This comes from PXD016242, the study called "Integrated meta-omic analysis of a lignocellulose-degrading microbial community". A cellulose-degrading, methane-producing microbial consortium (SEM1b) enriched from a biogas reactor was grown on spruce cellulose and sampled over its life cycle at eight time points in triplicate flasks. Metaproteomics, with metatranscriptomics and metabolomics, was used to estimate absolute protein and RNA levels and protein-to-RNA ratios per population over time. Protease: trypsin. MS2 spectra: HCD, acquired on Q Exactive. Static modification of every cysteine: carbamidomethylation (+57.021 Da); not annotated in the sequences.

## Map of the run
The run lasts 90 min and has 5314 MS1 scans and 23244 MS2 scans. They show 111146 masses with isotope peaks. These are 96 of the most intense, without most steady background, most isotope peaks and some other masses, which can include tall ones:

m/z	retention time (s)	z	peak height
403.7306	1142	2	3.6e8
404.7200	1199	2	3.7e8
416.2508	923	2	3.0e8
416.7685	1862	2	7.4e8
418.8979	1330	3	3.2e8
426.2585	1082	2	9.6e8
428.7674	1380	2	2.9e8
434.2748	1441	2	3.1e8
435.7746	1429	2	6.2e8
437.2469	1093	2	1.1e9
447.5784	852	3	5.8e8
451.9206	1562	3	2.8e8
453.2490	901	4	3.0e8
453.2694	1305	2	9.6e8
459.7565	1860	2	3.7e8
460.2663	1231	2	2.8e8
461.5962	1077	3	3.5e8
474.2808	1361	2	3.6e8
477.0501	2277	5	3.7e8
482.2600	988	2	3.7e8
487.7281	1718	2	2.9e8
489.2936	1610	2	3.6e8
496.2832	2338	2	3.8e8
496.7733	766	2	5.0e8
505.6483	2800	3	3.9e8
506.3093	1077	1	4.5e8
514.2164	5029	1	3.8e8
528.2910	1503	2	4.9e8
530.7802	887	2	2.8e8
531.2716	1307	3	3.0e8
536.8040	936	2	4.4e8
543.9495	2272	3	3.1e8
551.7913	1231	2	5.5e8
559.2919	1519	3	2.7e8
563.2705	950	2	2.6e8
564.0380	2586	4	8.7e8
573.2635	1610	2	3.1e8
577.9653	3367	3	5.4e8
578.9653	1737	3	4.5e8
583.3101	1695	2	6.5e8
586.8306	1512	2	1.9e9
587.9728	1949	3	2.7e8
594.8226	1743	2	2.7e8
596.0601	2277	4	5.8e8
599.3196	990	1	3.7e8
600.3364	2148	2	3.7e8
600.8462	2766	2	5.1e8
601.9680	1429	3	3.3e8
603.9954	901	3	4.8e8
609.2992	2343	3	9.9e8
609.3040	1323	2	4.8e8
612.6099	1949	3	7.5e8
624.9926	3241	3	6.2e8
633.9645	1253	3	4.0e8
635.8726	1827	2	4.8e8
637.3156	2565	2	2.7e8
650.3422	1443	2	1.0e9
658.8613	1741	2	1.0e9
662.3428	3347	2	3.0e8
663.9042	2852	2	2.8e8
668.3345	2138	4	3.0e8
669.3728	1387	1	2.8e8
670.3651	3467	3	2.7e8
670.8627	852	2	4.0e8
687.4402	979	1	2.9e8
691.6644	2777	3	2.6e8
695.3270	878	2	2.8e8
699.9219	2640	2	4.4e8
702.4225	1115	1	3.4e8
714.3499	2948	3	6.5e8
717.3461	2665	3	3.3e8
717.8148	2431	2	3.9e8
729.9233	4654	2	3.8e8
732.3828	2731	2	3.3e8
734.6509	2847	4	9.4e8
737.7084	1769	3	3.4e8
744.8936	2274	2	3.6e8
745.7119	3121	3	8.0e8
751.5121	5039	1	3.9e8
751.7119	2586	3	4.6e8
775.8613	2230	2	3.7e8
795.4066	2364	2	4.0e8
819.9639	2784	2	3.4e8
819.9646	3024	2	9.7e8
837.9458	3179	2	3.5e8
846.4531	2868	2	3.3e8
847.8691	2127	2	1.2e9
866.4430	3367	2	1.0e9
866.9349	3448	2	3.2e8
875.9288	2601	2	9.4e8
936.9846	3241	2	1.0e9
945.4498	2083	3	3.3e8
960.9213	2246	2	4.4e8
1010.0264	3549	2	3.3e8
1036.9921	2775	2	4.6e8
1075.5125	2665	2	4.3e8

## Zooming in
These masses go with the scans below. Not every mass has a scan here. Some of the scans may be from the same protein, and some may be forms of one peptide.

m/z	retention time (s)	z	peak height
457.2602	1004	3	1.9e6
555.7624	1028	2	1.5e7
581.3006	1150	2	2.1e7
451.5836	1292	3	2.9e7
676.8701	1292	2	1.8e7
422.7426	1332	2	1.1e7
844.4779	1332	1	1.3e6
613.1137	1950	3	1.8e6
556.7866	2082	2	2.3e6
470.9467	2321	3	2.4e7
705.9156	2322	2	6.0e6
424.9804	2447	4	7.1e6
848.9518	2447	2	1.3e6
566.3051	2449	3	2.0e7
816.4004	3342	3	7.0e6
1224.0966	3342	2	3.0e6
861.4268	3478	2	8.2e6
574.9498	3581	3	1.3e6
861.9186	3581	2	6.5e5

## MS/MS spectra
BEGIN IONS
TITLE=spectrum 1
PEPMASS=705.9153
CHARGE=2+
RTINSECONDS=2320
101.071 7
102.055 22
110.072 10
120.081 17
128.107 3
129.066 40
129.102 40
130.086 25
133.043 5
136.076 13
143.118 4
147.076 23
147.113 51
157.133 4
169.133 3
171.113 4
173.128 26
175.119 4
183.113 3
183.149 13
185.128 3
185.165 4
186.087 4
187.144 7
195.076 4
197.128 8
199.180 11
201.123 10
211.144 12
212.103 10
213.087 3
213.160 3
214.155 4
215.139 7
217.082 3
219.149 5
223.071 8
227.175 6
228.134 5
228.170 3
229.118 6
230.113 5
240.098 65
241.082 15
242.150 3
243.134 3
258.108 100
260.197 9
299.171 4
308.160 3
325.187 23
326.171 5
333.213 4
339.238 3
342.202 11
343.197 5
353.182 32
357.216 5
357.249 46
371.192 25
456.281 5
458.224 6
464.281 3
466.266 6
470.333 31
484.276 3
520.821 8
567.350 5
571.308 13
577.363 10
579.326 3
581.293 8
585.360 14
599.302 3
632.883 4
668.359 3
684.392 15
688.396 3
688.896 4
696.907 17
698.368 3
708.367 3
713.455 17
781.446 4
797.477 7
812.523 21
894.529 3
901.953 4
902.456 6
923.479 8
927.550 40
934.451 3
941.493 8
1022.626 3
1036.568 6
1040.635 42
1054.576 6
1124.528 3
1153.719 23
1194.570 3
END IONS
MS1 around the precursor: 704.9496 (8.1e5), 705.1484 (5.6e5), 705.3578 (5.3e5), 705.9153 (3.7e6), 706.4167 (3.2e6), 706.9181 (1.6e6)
Potential peptides:
* EQILDVKDLPIK (99%)
Source protein: Serine--tRNA ligase (serS, A3DI04, Acetivibrio thermocellus)
Annotation:
immonium Q 101.071
a1 102.055
y1-18 129.102
y1-17 130.086
y1 147.113
int(LP-28) 183.149
int(IL-28) 199.180
int(LD-28) 201.123
int(LP) 211.144
int(QI-28) 214.155
int(IL) 227.175
int(VK) 228.170
int(LD) 229.118
a2 230.113
b2-18 240.098
b2-17 241.082
int(QI) 242.150
b2 258.108
y2 260.197
int(DLP) 326.171
y3-18 339.238
int(ILD) 342.202
a3 343.197
b3-18 353.182
int(KDL) 357.216
y3 357.249
b3 371.192
a4 456.281
int(DVKD) 458.224
y8(2+) 464.281
b4-18 466.266
y4 470.333
b4 484.276
y9(2+) 520.821
y5-18 567.350
a5 571.308
y10(2+) 577.363
b5-18 581.293
y5 585.360
b5 599.302
y11-17(2+) 632.883
prec-18(2+) 696.907
b6 698.368
y6 713.455
y7 812.523
b8-18 923.479
y8 927.550
b8 941.493
y9-18 1022.626
b9-18 1036.568
y9 1040.635
b9 1054.576
y10 1153.719

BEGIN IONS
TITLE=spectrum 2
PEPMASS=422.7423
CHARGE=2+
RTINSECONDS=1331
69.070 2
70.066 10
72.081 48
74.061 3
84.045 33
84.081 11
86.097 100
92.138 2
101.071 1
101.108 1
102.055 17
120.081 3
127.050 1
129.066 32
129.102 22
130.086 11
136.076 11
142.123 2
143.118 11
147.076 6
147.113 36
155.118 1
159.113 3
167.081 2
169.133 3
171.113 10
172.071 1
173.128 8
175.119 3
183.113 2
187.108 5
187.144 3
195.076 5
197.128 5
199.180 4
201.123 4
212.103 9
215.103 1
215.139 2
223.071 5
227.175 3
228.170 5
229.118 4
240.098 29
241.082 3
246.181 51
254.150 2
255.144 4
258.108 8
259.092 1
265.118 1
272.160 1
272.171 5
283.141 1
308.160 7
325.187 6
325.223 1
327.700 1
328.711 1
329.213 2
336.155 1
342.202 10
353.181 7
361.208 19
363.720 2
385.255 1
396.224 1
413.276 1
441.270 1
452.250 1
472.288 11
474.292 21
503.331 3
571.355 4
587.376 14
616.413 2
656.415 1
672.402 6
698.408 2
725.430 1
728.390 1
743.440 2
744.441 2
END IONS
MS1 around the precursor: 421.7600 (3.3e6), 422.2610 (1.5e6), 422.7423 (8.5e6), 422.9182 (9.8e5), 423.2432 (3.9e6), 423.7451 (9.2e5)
Relative to scan 1, the neutral mass is about 566.35 Da lighter. The peaks in common include scan 1's b2 and y1. Shifted by that mass: that scan's y7 to 246.181 (y2 here), y8 to 361.208 (y3 here), y9 to 474.292 (y4 here), y10 to 587.376 (y5 here).
Potential peptides:
* EQILDVK (95%)
Source protein: Serine--tRNA ligase (serS, A3DI04, Acetivibrio thermocellus)
Annotation:
immonium V 72.081
immonium E-18 84.045
immonium K-17 84.081
immonium L/I 86.097
immonium Q 101.071
immonium K 101.108
a1 102.055
y1-18 129.102
y1-17 130.086
y1 147.113
int(DV-28) 187.108
int(IL-28) 199.180
int(LD-28) 201.123
int(DV) 215.103
int(IL) 227.175
y2-18 228.170
int(LD) 229.118
b2-18 240.098
b2-17 241.082
y2 246.181
b2 258.108
int(ILD) 342.202
b3-18 353.181
y3 361.208
int(ILDV) 441.270
y4 474.292
y5 587.376
y6-17 698.408

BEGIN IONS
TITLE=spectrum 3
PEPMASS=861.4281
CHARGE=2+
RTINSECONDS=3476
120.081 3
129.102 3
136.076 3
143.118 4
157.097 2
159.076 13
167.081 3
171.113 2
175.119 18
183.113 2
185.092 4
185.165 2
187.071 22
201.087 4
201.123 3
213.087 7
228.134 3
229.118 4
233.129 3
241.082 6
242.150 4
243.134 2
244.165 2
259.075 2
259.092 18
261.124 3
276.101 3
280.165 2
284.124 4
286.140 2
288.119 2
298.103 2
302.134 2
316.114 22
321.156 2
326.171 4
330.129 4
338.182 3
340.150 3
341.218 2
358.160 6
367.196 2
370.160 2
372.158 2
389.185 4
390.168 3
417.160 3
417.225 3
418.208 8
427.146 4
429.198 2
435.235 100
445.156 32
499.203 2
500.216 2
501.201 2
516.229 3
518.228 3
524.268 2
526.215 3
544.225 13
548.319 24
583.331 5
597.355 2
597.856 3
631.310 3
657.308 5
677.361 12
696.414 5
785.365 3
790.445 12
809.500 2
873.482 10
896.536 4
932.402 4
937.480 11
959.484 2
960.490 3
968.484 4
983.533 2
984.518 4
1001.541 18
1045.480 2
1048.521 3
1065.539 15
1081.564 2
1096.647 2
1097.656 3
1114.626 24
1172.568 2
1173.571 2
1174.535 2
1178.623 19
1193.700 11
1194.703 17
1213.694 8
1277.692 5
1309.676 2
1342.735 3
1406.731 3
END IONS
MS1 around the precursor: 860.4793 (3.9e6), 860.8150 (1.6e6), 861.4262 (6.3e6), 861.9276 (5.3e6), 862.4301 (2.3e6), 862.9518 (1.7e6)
Potential peptides:
* DAEEVLQM(+15.99)LEIPYR (99%)
Source protein: Serine--tRNA ligase (serS, A3DI04, Acetivibrio thermocellus)
Annotation:
immonium Y 136.076
a2 159.076
y1 175.119
b2 187.071
int(AE) 201.087
int(EV-28) 201.123
int(EV) 229.118
int(EE-18) 241.082
int(LQ) 242.150
int(LE) 243.134
int(EE) 259.092
int(M(+15.99)L) 261.124
int(QM(+15.99)) 276.101
a3 288.119
b3-18 298.103
b3 316.114
y2-17 321.156
int(AEE) 330.129
y2 338.182
int(EEV-18) 340.150
int(VLQ) 341.218
int(EEV) 358.160
int(M(+15.99)LE-18) 372.158
int(LQM(+15.99)) 389.185
int(M(+15.99)LE) 390.168
a4 417.160
y3-18 417.225
y3-17 418.208
b4-18 427.146
int(AEEV) 429.198
y3 435.235
b4 445.156
a5 516.229
int(QM(+15.99)LE) 518.228
y8-18(2+) 524.268
b5-18 526.215
b5 544.225
y4 548.319
b6 657.308
y5 677.361
b7 785.365
y6 790.445
y7-64 873.482
b8 932.402
y7 937.480
y8-64 1001.541
b9 1045.480
y8-17 1048.521
y8 1065.539
y9-64 1114.626
b10 1174.535
y9 1178.623
y10-64 1213.694
y10 1277.692
y11-64 1342.735
y11 1406.731

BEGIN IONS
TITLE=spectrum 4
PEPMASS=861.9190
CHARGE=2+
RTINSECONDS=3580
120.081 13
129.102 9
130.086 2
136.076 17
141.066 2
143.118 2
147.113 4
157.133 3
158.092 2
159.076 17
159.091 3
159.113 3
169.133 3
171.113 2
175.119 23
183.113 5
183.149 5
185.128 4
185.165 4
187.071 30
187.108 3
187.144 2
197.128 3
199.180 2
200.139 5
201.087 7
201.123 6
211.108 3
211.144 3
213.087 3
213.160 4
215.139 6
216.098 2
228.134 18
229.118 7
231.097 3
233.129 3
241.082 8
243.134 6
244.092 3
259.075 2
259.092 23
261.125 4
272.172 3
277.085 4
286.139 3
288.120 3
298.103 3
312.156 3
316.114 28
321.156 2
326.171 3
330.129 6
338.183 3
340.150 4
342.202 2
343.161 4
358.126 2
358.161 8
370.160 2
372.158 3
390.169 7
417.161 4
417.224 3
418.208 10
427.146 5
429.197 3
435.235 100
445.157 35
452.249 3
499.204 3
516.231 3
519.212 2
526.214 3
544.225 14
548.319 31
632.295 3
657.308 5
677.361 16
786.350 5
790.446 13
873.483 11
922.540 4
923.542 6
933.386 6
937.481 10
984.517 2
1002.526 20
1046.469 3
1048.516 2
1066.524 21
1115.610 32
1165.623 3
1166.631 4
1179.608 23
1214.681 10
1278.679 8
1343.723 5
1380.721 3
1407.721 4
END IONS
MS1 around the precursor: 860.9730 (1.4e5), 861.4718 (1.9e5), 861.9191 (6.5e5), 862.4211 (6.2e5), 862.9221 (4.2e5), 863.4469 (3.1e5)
Relative to scan 3, the neutral mass is about 0.98 Da heavier. The peaks in common include that scan's b6, y1, y2, y3, y4, y5, y6 and y7. Moved by the same mass: scan 3's b7 to 786.350, b8 to 933.386, b9 to 1046.469, y8 to 1066.524, y9 to 1179.608.
Potential peptides:
* DAEEVLQ(+0.98)M(+15.99)LEIPYR (99%)
Source protein: Serine--tRNA ligase (serS, A3DI04, Acetivibrio thermocellus)
Annotation:
immonium Y 136.076
y1-17 158.092
a2 159.076
y1 175.119
int(IP-28) 183.149
int(VL-28) 185.165
b2 187.071
int(AE) 201.087
int(EV-28) 201.123
int(EV-18) 211.108
int(IP) 211.144
int(VL) 213.160
int(LQ(+0.98)-28) 215.139
int(EV) 229.118
int(EE-28) 231.097
int(EE-18) 241.082
int(LQ(+0.98)) 243.134
int(EE) 259.092
int(M(+15.99)L) 261.125
int(Q(+0.98)M(+15.99)) 277.085
a3 288.120
b3-18 298.103
b3 316.114
y2-17 321.156
int(AEE) 330.129
y2 338.183
int(EEV-18) 340.150
int(EVL) 342.202
int(EEV) 358.161
int(LQ(+0.98)M(+15.99)) 390.169
a4 417.161
y3-18 417.224
y3-17 418.208
b4-18 427.146
int(AEEV) 429.197
y3 435.235
b4 445.157
a5 516.231
int(Q(+0.98)M(+15.99)LE) 519.212
b5-18 526.214
b5 544.225
y4 548.319
b6 657.308
y5 677.361
b7 786.350
y6 790.446
y7-64 873.483
b8 933.386
y7 937.481
y8-64 1002.526
b9 1046.469
y8-18 1048.516
y8 1066.524
y9-64 1115.610
y9 1179.608
y10-64 1214.681
y10 1278.679
y11-64 1343.723
y11 1407.721

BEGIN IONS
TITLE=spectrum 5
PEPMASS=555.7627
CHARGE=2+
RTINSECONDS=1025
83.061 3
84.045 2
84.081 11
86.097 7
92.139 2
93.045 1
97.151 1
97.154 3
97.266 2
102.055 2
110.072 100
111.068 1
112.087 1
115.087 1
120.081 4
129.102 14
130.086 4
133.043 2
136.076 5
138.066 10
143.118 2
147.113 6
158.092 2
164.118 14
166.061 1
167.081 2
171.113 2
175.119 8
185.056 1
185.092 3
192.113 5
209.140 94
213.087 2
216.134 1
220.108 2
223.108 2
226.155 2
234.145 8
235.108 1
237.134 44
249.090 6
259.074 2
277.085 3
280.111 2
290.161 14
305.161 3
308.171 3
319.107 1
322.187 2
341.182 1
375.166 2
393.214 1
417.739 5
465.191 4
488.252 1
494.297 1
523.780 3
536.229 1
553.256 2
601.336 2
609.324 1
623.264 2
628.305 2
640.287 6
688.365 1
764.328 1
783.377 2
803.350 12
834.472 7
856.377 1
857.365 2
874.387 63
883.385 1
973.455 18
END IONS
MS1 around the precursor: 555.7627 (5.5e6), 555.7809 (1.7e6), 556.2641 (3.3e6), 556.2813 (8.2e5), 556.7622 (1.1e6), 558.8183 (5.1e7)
Potential peptides:
* HVAYSACFR (99%)
Source protein: Serine--tRNA ligase (serS, A3DI04, Acetivibrio thermocellus)
Annotation:
immonium H 110.072
immonium R-17 112.087
immonium F 120.081
immonium C(cam) 133.043
immonium Y 136.076
int(VA-28) 143.118
y1-17 158.092
int(VA) 171.113
y1 175.119
a2 209.140
int(AY) 235.108
b2 237.134
b3-18 290.161
y2-17 305.161
b3 308.171
int(SAC) 319.107
y2 322.187
y3-17 465.191
y4-17 536.229
y4 553.256
y5-17 623.264
y5 640.287
y6 803.350
y7-18 856.377
y7-17 857.365
y7 874.387
y8 973.455

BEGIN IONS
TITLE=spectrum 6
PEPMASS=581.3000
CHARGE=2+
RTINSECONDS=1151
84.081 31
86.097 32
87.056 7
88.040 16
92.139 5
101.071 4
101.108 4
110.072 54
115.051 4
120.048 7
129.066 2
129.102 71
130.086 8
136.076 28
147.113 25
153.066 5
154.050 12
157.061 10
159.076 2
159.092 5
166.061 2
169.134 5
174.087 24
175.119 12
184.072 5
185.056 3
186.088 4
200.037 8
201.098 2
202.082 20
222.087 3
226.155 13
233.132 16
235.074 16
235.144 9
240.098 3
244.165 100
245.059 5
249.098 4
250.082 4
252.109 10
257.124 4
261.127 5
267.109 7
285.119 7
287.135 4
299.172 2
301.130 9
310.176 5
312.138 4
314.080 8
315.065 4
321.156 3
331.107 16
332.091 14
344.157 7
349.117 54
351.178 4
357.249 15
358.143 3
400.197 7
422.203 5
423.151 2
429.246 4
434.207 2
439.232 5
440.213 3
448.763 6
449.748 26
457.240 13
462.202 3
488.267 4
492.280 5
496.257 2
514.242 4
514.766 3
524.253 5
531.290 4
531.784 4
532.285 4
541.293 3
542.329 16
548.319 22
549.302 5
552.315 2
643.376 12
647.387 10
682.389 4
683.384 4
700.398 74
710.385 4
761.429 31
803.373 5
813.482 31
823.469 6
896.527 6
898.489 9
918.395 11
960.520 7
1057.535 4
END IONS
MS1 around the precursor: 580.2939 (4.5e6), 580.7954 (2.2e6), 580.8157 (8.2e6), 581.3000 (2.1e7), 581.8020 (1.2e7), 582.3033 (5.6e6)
Potential peptides:
* NSM(+15.99)IGTGQLPK (99%)
Source protein: Serine--tRNA ligase (serS, A3DI04, Acetivibrio thermocellus)
Annotation:
immonium K-17 84.081
immonium L/I 86.097
a1 87.056
immonium Q 101.071
immonium K 101.108
y1-18 129.102
y1-17 130.086
y1 147.113
int(GT) 159.076
a2 174.087
b2-18 184.072
b2-17 185.056
int(GQ) 186.088
b2 202.082
y2-18 226.155
int(M(+15.99)I-28) 233.132
int(SM(+15.99)) 235.074
y2 244.165
int(M(+15.99)I) 261.127
b3-64 285.119
int(TGQ) 287.135
int(GQL) 299.172
b3-18 331.107
b3-17 332.091
int(GTGQ) 344.157
b3 349.117
y3 357.249
a4 434.207
b4 462.202
y5 542.329
prec-64(2+) 549.302
y6 643.376
y7-18 682.389
y7 700.398
y8 813.482
y9 960.520
Probable second peptide in the scan: VYHNVPLYR, charge 2, m/z 580.82; its peaks: y1 175.119, b3 400.197, b4 514.242, y4 548.319, y5 647.387, y6 761.429, y7 898.489

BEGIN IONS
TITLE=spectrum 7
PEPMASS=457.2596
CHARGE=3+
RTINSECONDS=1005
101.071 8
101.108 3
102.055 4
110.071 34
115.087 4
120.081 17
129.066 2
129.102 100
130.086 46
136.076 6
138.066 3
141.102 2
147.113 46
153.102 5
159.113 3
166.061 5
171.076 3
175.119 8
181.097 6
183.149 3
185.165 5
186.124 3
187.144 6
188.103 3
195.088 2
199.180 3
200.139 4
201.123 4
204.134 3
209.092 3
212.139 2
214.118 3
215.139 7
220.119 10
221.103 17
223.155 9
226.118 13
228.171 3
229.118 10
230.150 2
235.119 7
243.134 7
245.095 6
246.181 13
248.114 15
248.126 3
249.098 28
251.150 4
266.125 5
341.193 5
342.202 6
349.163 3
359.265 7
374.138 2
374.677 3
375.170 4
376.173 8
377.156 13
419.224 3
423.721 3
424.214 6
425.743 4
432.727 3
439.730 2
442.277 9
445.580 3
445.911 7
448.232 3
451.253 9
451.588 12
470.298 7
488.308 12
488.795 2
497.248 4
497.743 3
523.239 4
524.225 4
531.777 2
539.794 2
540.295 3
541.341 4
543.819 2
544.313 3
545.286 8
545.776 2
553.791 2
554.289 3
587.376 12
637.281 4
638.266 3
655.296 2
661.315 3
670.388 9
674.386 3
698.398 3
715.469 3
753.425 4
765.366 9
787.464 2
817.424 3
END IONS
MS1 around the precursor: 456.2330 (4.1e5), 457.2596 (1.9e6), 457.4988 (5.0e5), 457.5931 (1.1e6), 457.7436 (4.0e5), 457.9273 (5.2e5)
Potential peptides:
* QHQFNKVELVK (99%)
Source protein: Serine--tRNA ligase (serS, A3DI04, Acetivibrio thermocellus)
Annotation:
a1 101.071
immonium K 101.108
immonium E 102.055
immonium H 110.071
immonium F 120.081
y1-18 129.102
y1-17 130.086
y1 147.113
int(VE-28) 201.123
int(EL-28) 215.139
y2-18 228.171
int(VE) 229.118
int(EL) 243.134
y2 246.181
b2-18 248.114
b2-17 249.098
b2 266.125
int(VEL) 342.202
y3 359.265
b3-18 376.173
b3-17 377.156
b7-18(2+) 432.727
prec-18(3+) 451.253
prec-18(3+) M+1 451.588
y4-18 470.298
y4 488.308
y8(2+) 488.795
b8-18(2+) 497.248
b8-17(2+) 497.743
b4-18 523.239
b4-17 524.225
y9-18(2+) 543.819
y9-17(2+) 544.313
b9-18(2+) 553.791
b9-18(2+) M+1 554.289
y5 587.376
b5-18 637.281
b5-17 638.266
b5 655.296
y6 715.469

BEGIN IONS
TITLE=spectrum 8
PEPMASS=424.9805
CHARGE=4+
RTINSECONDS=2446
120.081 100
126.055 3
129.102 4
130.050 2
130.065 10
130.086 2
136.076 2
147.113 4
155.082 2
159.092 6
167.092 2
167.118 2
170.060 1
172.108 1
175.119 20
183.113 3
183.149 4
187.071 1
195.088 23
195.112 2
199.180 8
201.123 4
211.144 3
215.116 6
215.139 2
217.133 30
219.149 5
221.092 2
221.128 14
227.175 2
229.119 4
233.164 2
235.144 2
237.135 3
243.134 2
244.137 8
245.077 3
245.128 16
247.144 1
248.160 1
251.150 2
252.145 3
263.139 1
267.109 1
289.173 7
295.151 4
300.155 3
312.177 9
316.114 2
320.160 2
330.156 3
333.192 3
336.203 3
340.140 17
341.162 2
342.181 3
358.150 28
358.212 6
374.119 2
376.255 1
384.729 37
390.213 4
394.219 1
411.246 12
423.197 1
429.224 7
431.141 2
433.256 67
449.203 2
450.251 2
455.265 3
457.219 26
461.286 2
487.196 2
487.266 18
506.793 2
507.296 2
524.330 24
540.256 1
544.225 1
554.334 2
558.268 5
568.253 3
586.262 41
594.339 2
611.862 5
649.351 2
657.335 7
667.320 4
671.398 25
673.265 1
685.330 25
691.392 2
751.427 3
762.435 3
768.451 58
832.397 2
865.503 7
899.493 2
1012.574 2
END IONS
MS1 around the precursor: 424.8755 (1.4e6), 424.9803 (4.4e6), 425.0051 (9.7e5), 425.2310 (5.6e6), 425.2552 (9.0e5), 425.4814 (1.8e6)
Potential peptides:
* HGYVEVFPPFLVHR (99%)
Source protein: Serine--tRNA ligase (serS, A3DI04, Acetivibrio thermocellus)
Annotation:
immonium F 120.081
immonium Y 136.076
a2 167.092
int(PP-28) 167.118
y1 175.119
b2 195.088
int(PP) 195.112
int(VE-28) 201.123
int(FP-28) 217.133
int(VF-28) 219.149
int(GY) 221.092
int(VE) 229.119
int(YV-28) 235.144
int(VH) 237.135
int(FP) 245.128
int(VF) 247.144
int(YV) 263.139
y7(3+) 289.173
y2-17 295.151
y2 312.177
int(GYV) 320.160
a3 330.156
y5(2+) 336.203
b3-18 340.140
int(FPP) 342.181
b3 358.150
int(PFL) 358.212
y6(2+) 384.729
y3-17 394.219
y3 411.246
a4 429.224
y7(2+) 433.256
int(GYVE) 449.203
int(PPFL) 455.265
b4 457.219
y8(2+) 506.793
y8(2+) M+1 507.296
y4 524.330
int(PPFLV) 554.334
a5 558.268
b5-18 568.253
b5 586.262
int(PFLVH) 594.339
a6 657.335
b6-18 667.320
y5 671.398
b6 685.330
int(PPFLVH) 691.392
y6-17 751.427
y6 768.451
b7 832.397
y7 865.503
y8 1012.574

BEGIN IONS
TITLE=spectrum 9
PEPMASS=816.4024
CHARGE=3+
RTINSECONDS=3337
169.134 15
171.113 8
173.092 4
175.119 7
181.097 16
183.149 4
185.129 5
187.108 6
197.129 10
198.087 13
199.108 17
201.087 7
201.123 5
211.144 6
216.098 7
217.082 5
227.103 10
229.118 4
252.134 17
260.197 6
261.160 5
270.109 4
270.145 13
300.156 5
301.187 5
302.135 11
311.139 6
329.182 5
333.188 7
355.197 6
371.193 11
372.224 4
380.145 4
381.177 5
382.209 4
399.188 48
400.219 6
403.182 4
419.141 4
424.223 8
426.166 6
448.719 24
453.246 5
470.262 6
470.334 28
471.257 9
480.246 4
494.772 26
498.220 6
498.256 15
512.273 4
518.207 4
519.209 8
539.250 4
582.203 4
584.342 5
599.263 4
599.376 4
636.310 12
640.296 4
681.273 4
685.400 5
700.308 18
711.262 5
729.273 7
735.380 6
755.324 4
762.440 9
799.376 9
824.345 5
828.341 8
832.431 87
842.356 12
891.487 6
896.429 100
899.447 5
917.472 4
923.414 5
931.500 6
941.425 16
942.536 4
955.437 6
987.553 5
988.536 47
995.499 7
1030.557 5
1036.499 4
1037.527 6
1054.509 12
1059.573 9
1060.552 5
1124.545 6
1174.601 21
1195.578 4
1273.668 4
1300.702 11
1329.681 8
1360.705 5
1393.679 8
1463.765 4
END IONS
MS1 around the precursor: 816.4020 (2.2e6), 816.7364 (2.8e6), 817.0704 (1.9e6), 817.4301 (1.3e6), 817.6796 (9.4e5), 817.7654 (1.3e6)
Potential peptides:
* VSDTDYFLIPTAEVPVTNM(+15.99)YR (99%)
Source protein: Serine--tRNA ligase (serS, A3DI04, Acetivibrio thermocellus)
Annotation:
y1 175.119
b2 187.108
int(PTA-18) 252.134
int(PTA) 270.145
int(AEV) 300.156
b3 302.135
int(TDY) 380.145
int(PTAE) 399.188
b4 403.182
int(SDTD) 419.141
int(YFL) 424.223
int(DYF) 426.166
y7(2+) 448.719
y8(2+) 498.256
b5 518.207
int(DYFL) 539.250
y4 599.263
y5-64 636.310
b6 681.273
y5 700.308
y6-64 735.380
y6 799.376
b7 828.341
y7-64 832.431
y7 896.429
b8-18 923.414
y8-64 931.500
b8 941.425
y8 995.499
b9-18 1036.499
b9 1054.509
y9 1124.545
y10 1195.578
y12-64 1329.681
y12 1393.679

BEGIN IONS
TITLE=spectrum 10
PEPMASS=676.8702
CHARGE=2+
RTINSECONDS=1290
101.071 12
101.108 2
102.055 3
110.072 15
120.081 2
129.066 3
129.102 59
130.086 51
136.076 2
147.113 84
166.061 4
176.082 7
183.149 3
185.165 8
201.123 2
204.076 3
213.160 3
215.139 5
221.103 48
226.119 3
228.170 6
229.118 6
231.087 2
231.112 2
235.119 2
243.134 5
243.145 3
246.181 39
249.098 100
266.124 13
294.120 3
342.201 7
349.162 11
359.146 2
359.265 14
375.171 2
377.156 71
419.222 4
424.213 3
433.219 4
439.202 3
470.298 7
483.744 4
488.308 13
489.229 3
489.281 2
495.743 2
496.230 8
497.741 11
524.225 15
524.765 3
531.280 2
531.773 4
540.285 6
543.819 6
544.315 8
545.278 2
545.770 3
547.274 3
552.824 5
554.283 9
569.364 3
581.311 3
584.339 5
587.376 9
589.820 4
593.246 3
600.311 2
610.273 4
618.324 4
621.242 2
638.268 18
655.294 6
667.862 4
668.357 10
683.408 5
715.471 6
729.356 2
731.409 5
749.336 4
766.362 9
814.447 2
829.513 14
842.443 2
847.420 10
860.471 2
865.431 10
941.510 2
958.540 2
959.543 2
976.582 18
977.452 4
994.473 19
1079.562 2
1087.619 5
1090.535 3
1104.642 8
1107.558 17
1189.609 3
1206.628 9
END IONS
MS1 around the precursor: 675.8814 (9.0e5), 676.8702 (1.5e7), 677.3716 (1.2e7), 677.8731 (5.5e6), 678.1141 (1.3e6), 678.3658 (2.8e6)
Relative to scan 7, this peptide measures about 17.03 Da lighter. Shared peaks include that scan's y1, y2, y3, y4, y5 and y6. Moved by the same mass: that scan's b2 to 249.098, b5 to 638.268.
Potential peptides:
* (-17.03)-QHQFNKVELVK (99%)
Source protein: Serine--tRNA ligase (serS, A3DI04, Acetivibrio thermocellus)
Annotation:
immonium Q 101.071
immonium K 101.108
immonium E 102.055
immonium H 110.072
immonium F 120.081
y1-18 129.102
y1-17 130.086
y1 147.113
int(LV-28) 185.165
int(VE-28) 201.123
int(LV) 213.160
int(EL-28) 215.139
a2 221.103
y2-18 228.170
int(VE) 229.118
b2-18 231.087
int(EL) 243.134
int(NK) 243.145
y2 246.181
b2 249.098
int(HQ) 266.124
int(VEL) 342.201
a3 349.162
b3-18 359.146
y3 359.265
b6-17(2+) 375.171
b3 377.156
b7-18(2+) 424.213
b7(2+) 433.219
y4-18 470.298
y4 488.308
b8-17(2+) 489.229
int(FNKV) 489.281
a4 496.230
b8(2+) 497.741
b4 524.225
y9-18(2+) 543.819
y9-17(2+) 544.315
b9-18(2+) 545.278
b9-17(2+) 545.770
y9(2+) 552.824
b9(2+) 554.283
y5-18 569.364
y5 587.376
a5 610.273
b5-17 621.242
b5 638.268
prec-18(2+) 667.862
prec-17(2+) 668.357
y6 715.471
b6-17 749.336
b6 766.362
y7 829.513
b7-18 847.420
b7 865.431
y8 976.582
b8-17 977.452
b8 994.473
a9 1079.562
y9-17 1087.619
b9-17 1090.535
y9 1104.642
b9 1107.558
b10-17 1189.609
b10 1206.628

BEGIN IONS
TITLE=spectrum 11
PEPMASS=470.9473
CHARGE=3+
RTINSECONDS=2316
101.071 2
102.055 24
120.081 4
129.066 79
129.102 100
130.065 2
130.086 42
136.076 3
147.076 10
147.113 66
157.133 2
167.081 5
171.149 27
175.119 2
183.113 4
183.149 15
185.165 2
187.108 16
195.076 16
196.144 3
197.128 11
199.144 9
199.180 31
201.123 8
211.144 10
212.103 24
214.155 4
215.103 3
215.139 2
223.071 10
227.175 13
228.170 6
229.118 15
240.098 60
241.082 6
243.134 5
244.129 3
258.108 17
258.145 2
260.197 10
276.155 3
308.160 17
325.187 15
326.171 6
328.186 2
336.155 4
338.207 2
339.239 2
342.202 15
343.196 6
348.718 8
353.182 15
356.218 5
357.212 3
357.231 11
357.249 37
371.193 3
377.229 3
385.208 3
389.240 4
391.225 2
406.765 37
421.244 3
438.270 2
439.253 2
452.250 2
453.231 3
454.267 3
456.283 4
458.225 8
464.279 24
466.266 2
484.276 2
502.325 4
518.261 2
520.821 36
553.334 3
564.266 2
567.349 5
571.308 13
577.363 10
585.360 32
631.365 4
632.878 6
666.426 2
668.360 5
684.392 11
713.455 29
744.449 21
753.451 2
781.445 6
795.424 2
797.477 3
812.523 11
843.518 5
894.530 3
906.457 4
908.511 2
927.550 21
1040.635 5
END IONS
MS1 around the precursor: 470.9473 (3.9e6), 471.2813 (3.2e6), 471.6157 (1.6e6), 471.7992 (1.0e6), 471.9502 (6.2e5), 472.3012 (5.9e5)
The same neutral mass as scan 1, at another charge and at about the same time. Recurring here: that scan's y5, y6, y7, y8, y8(2+), y9, y9(2+) and y10(2+).
Potential peptides:
* EQILDVKDLPIK (99%)
Source protein: Serine--tRNA ligase (serS, A3DI04, Acetivibrio thermocellus)
Annotation:
immonium Q 101.071
a1 102.055
y1-18 129.102
y1-17 130.086
y1 147.113
int(LP-28) 183.149
int(DV-28) 187.108
int(IL-28) 199.180
int(LD-28) 201.123
int(LP) 211.144
int(DV) 215.103
int(IL) 227.175
int(VK) 228.170
int(LD) 229.118
b2-18 240.098
b2-17 241.082
int(KD) 244.129
b2 258.108
y2 260.197
int(DLP) 326.171
int(LDV) 328.186
y3-18 339.239
int(ILD) 342.202
a3 343.196
y6-17(2+) 348.718
b3-18 353.182
int(KDL) 357.212
y6(2+) 357.231
y3 357.249
b3 371.193
y7(2+) 406.765
int(DLPI) 439.253
int(KDLP) 454.267
a4 456.283
int(DVKD) 458.225
y8(2+) 464.279
b4-18 466.266
b4 484.276
y9(2+) 520.821
y5-18 567.349
y10(2+) 577.363
y5 585.360
y11-17(2+) 632.878
y6 713.455
y7 812.523
y8 927.550
y9 1040.635

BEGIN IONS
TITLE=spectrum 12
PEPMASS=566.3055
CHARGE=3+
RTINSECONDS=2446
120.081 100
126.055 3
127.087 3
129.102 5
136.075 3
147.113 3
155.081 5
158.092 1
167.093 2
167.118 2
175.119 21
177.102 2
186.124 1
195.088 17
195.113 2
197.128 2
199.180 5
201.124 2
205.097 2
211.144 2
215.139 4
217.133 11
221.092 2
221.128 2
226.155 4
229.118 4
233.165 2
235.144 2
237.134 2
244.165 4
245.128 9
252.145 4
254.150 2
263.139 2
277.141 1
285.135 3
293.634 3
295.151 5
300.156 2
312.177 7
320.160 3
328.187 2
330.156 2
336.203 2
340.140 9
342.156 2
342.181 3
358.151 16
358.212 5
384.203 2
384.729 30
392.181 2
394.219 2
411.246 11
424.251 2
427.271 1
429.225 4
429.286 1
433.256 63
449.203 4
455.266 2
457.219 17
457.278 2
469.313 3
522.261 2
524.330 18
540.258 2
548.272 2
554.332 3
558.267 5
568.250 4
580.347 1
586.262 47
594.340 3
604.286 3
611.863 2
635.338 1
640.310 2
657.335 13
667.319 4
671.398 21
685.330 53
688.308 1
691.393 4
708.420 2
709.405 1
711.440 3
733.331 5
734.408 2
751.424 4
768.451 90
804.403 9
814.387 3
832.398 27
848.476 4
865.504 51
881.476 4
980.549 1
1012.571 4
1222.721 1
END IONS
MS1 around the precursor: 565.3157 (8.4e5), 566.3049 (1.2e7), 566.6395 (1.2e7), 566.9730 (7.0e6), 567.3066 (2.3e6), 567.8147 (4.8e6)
Same neutral mass as scan 8, in a different charge state and at about the same time. Recurring here: scan 8's y4, y5, y5(2+), y6, y6(2+), y7, y7(2+) and y8.
Potential peptides:
* HGYVEVFPPFLVHR (99%)
Source protein: Serine--tRNA ligase (serS, A3DI04, Acetivibrio thermocellus)
Annotation:
immonium F 120.081
immonium Y 136.075
y1-17 158.092
a2 167.093
int(PP-28) 167.118
y1 175.119
b2 195.088
int(PP) 195.113
int(VE-28) 201.124
int(FP-28) 217.133
int(GY) 221.092
int(VE) 229.118
int(YV-28) 235.144
int(VH) 237.134
int(FP) 245.128
int(YV) 263.139
b5(2+) 293.634
y2-17 295.151
y2 312.177
int(GYV) 320.160
int(VEV) 328.187
a3 330.156
y5(2+) 336.203
b3-18 340.140
int(FPP) 342.181
b3 358.151
int(PFL) 358.212
y6(2+) 384.729
int(YVE) 392.181
y3-17 394.219
y3 411.246
a4 429.225
y7(2+) 433.256
int(GYVE) 449.203
int(PPFL) 455.266
b4 457.219
int(PFLV) 457.278
y4 524.330
int(PPFLV) 554.332
a5 558.267
b5-18 568.250
b5 586.262
int(PFLVH) 594.340
a6 657.335
b6-18 667.319
y5 671.398
b6 685.330
int(PPFLVH) 691.393
y6-17 751.424
y6 768.451
a7 804.403
b7-18 814.387
b7 832.398
y7-17 848.476
y7 865.504
y8 1012.571

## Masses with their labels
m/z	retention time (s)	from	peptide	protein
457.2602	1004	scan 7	QHQFNKVELVK	serS
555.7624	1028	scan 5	HVAYSACFR	serS
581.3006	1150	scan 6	NSM(+15.99)IGTGQLPK	serS
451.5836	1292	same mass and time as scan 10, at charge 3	(-17.03)-QHQFNKVELVK	serS
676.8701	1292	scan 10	(-17.03)-QHQFNKVELVK	serS
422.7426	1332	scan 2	EQILDVK	serS
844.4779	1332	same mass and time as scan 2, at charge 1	EQILDVK	serS
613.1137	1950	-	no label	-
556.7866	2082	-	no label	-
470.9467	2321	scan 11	EQILDVKDLPIK	serS
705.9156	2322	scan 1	EQILDVKDLPIK	serS
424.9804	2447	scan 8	HGYVEVFPPFLVHR	serS
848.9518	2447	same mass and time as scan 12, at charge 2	HGYVEVFPPFLVHR	serS
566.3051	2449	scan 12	HGYVEVFPPFLVHR	serS
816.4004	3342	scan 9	VSDTDYFLIPTAEVPVTNM(+15.99)YR	serS
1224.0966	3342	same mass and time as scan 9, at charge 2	VSDTDYFLIPTAEVPVTNM(+15.99)YR	serS
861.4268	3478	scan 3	DAEEVLQM(+15.99)LEIPYR	serS
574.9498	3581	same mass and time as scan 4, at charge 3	DAEEVLQ(+0.98)M(+15.99)LEIPYR	serS
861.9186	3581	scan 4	DAEEVLQ(+0.98)M(+15.99)LEIPYR	serS

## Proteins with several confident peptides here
- Scans 1, 2, 3, 4, 5, 6, 7, 8, 9, 10, 11 and 12: 8 peptides of Serine--tRNA ligase (serS, A3DI04, Acetivibrio thermocellus). These scans cover residues 188-212, 220-261, 277-287 and 304-317 of its 423 residues.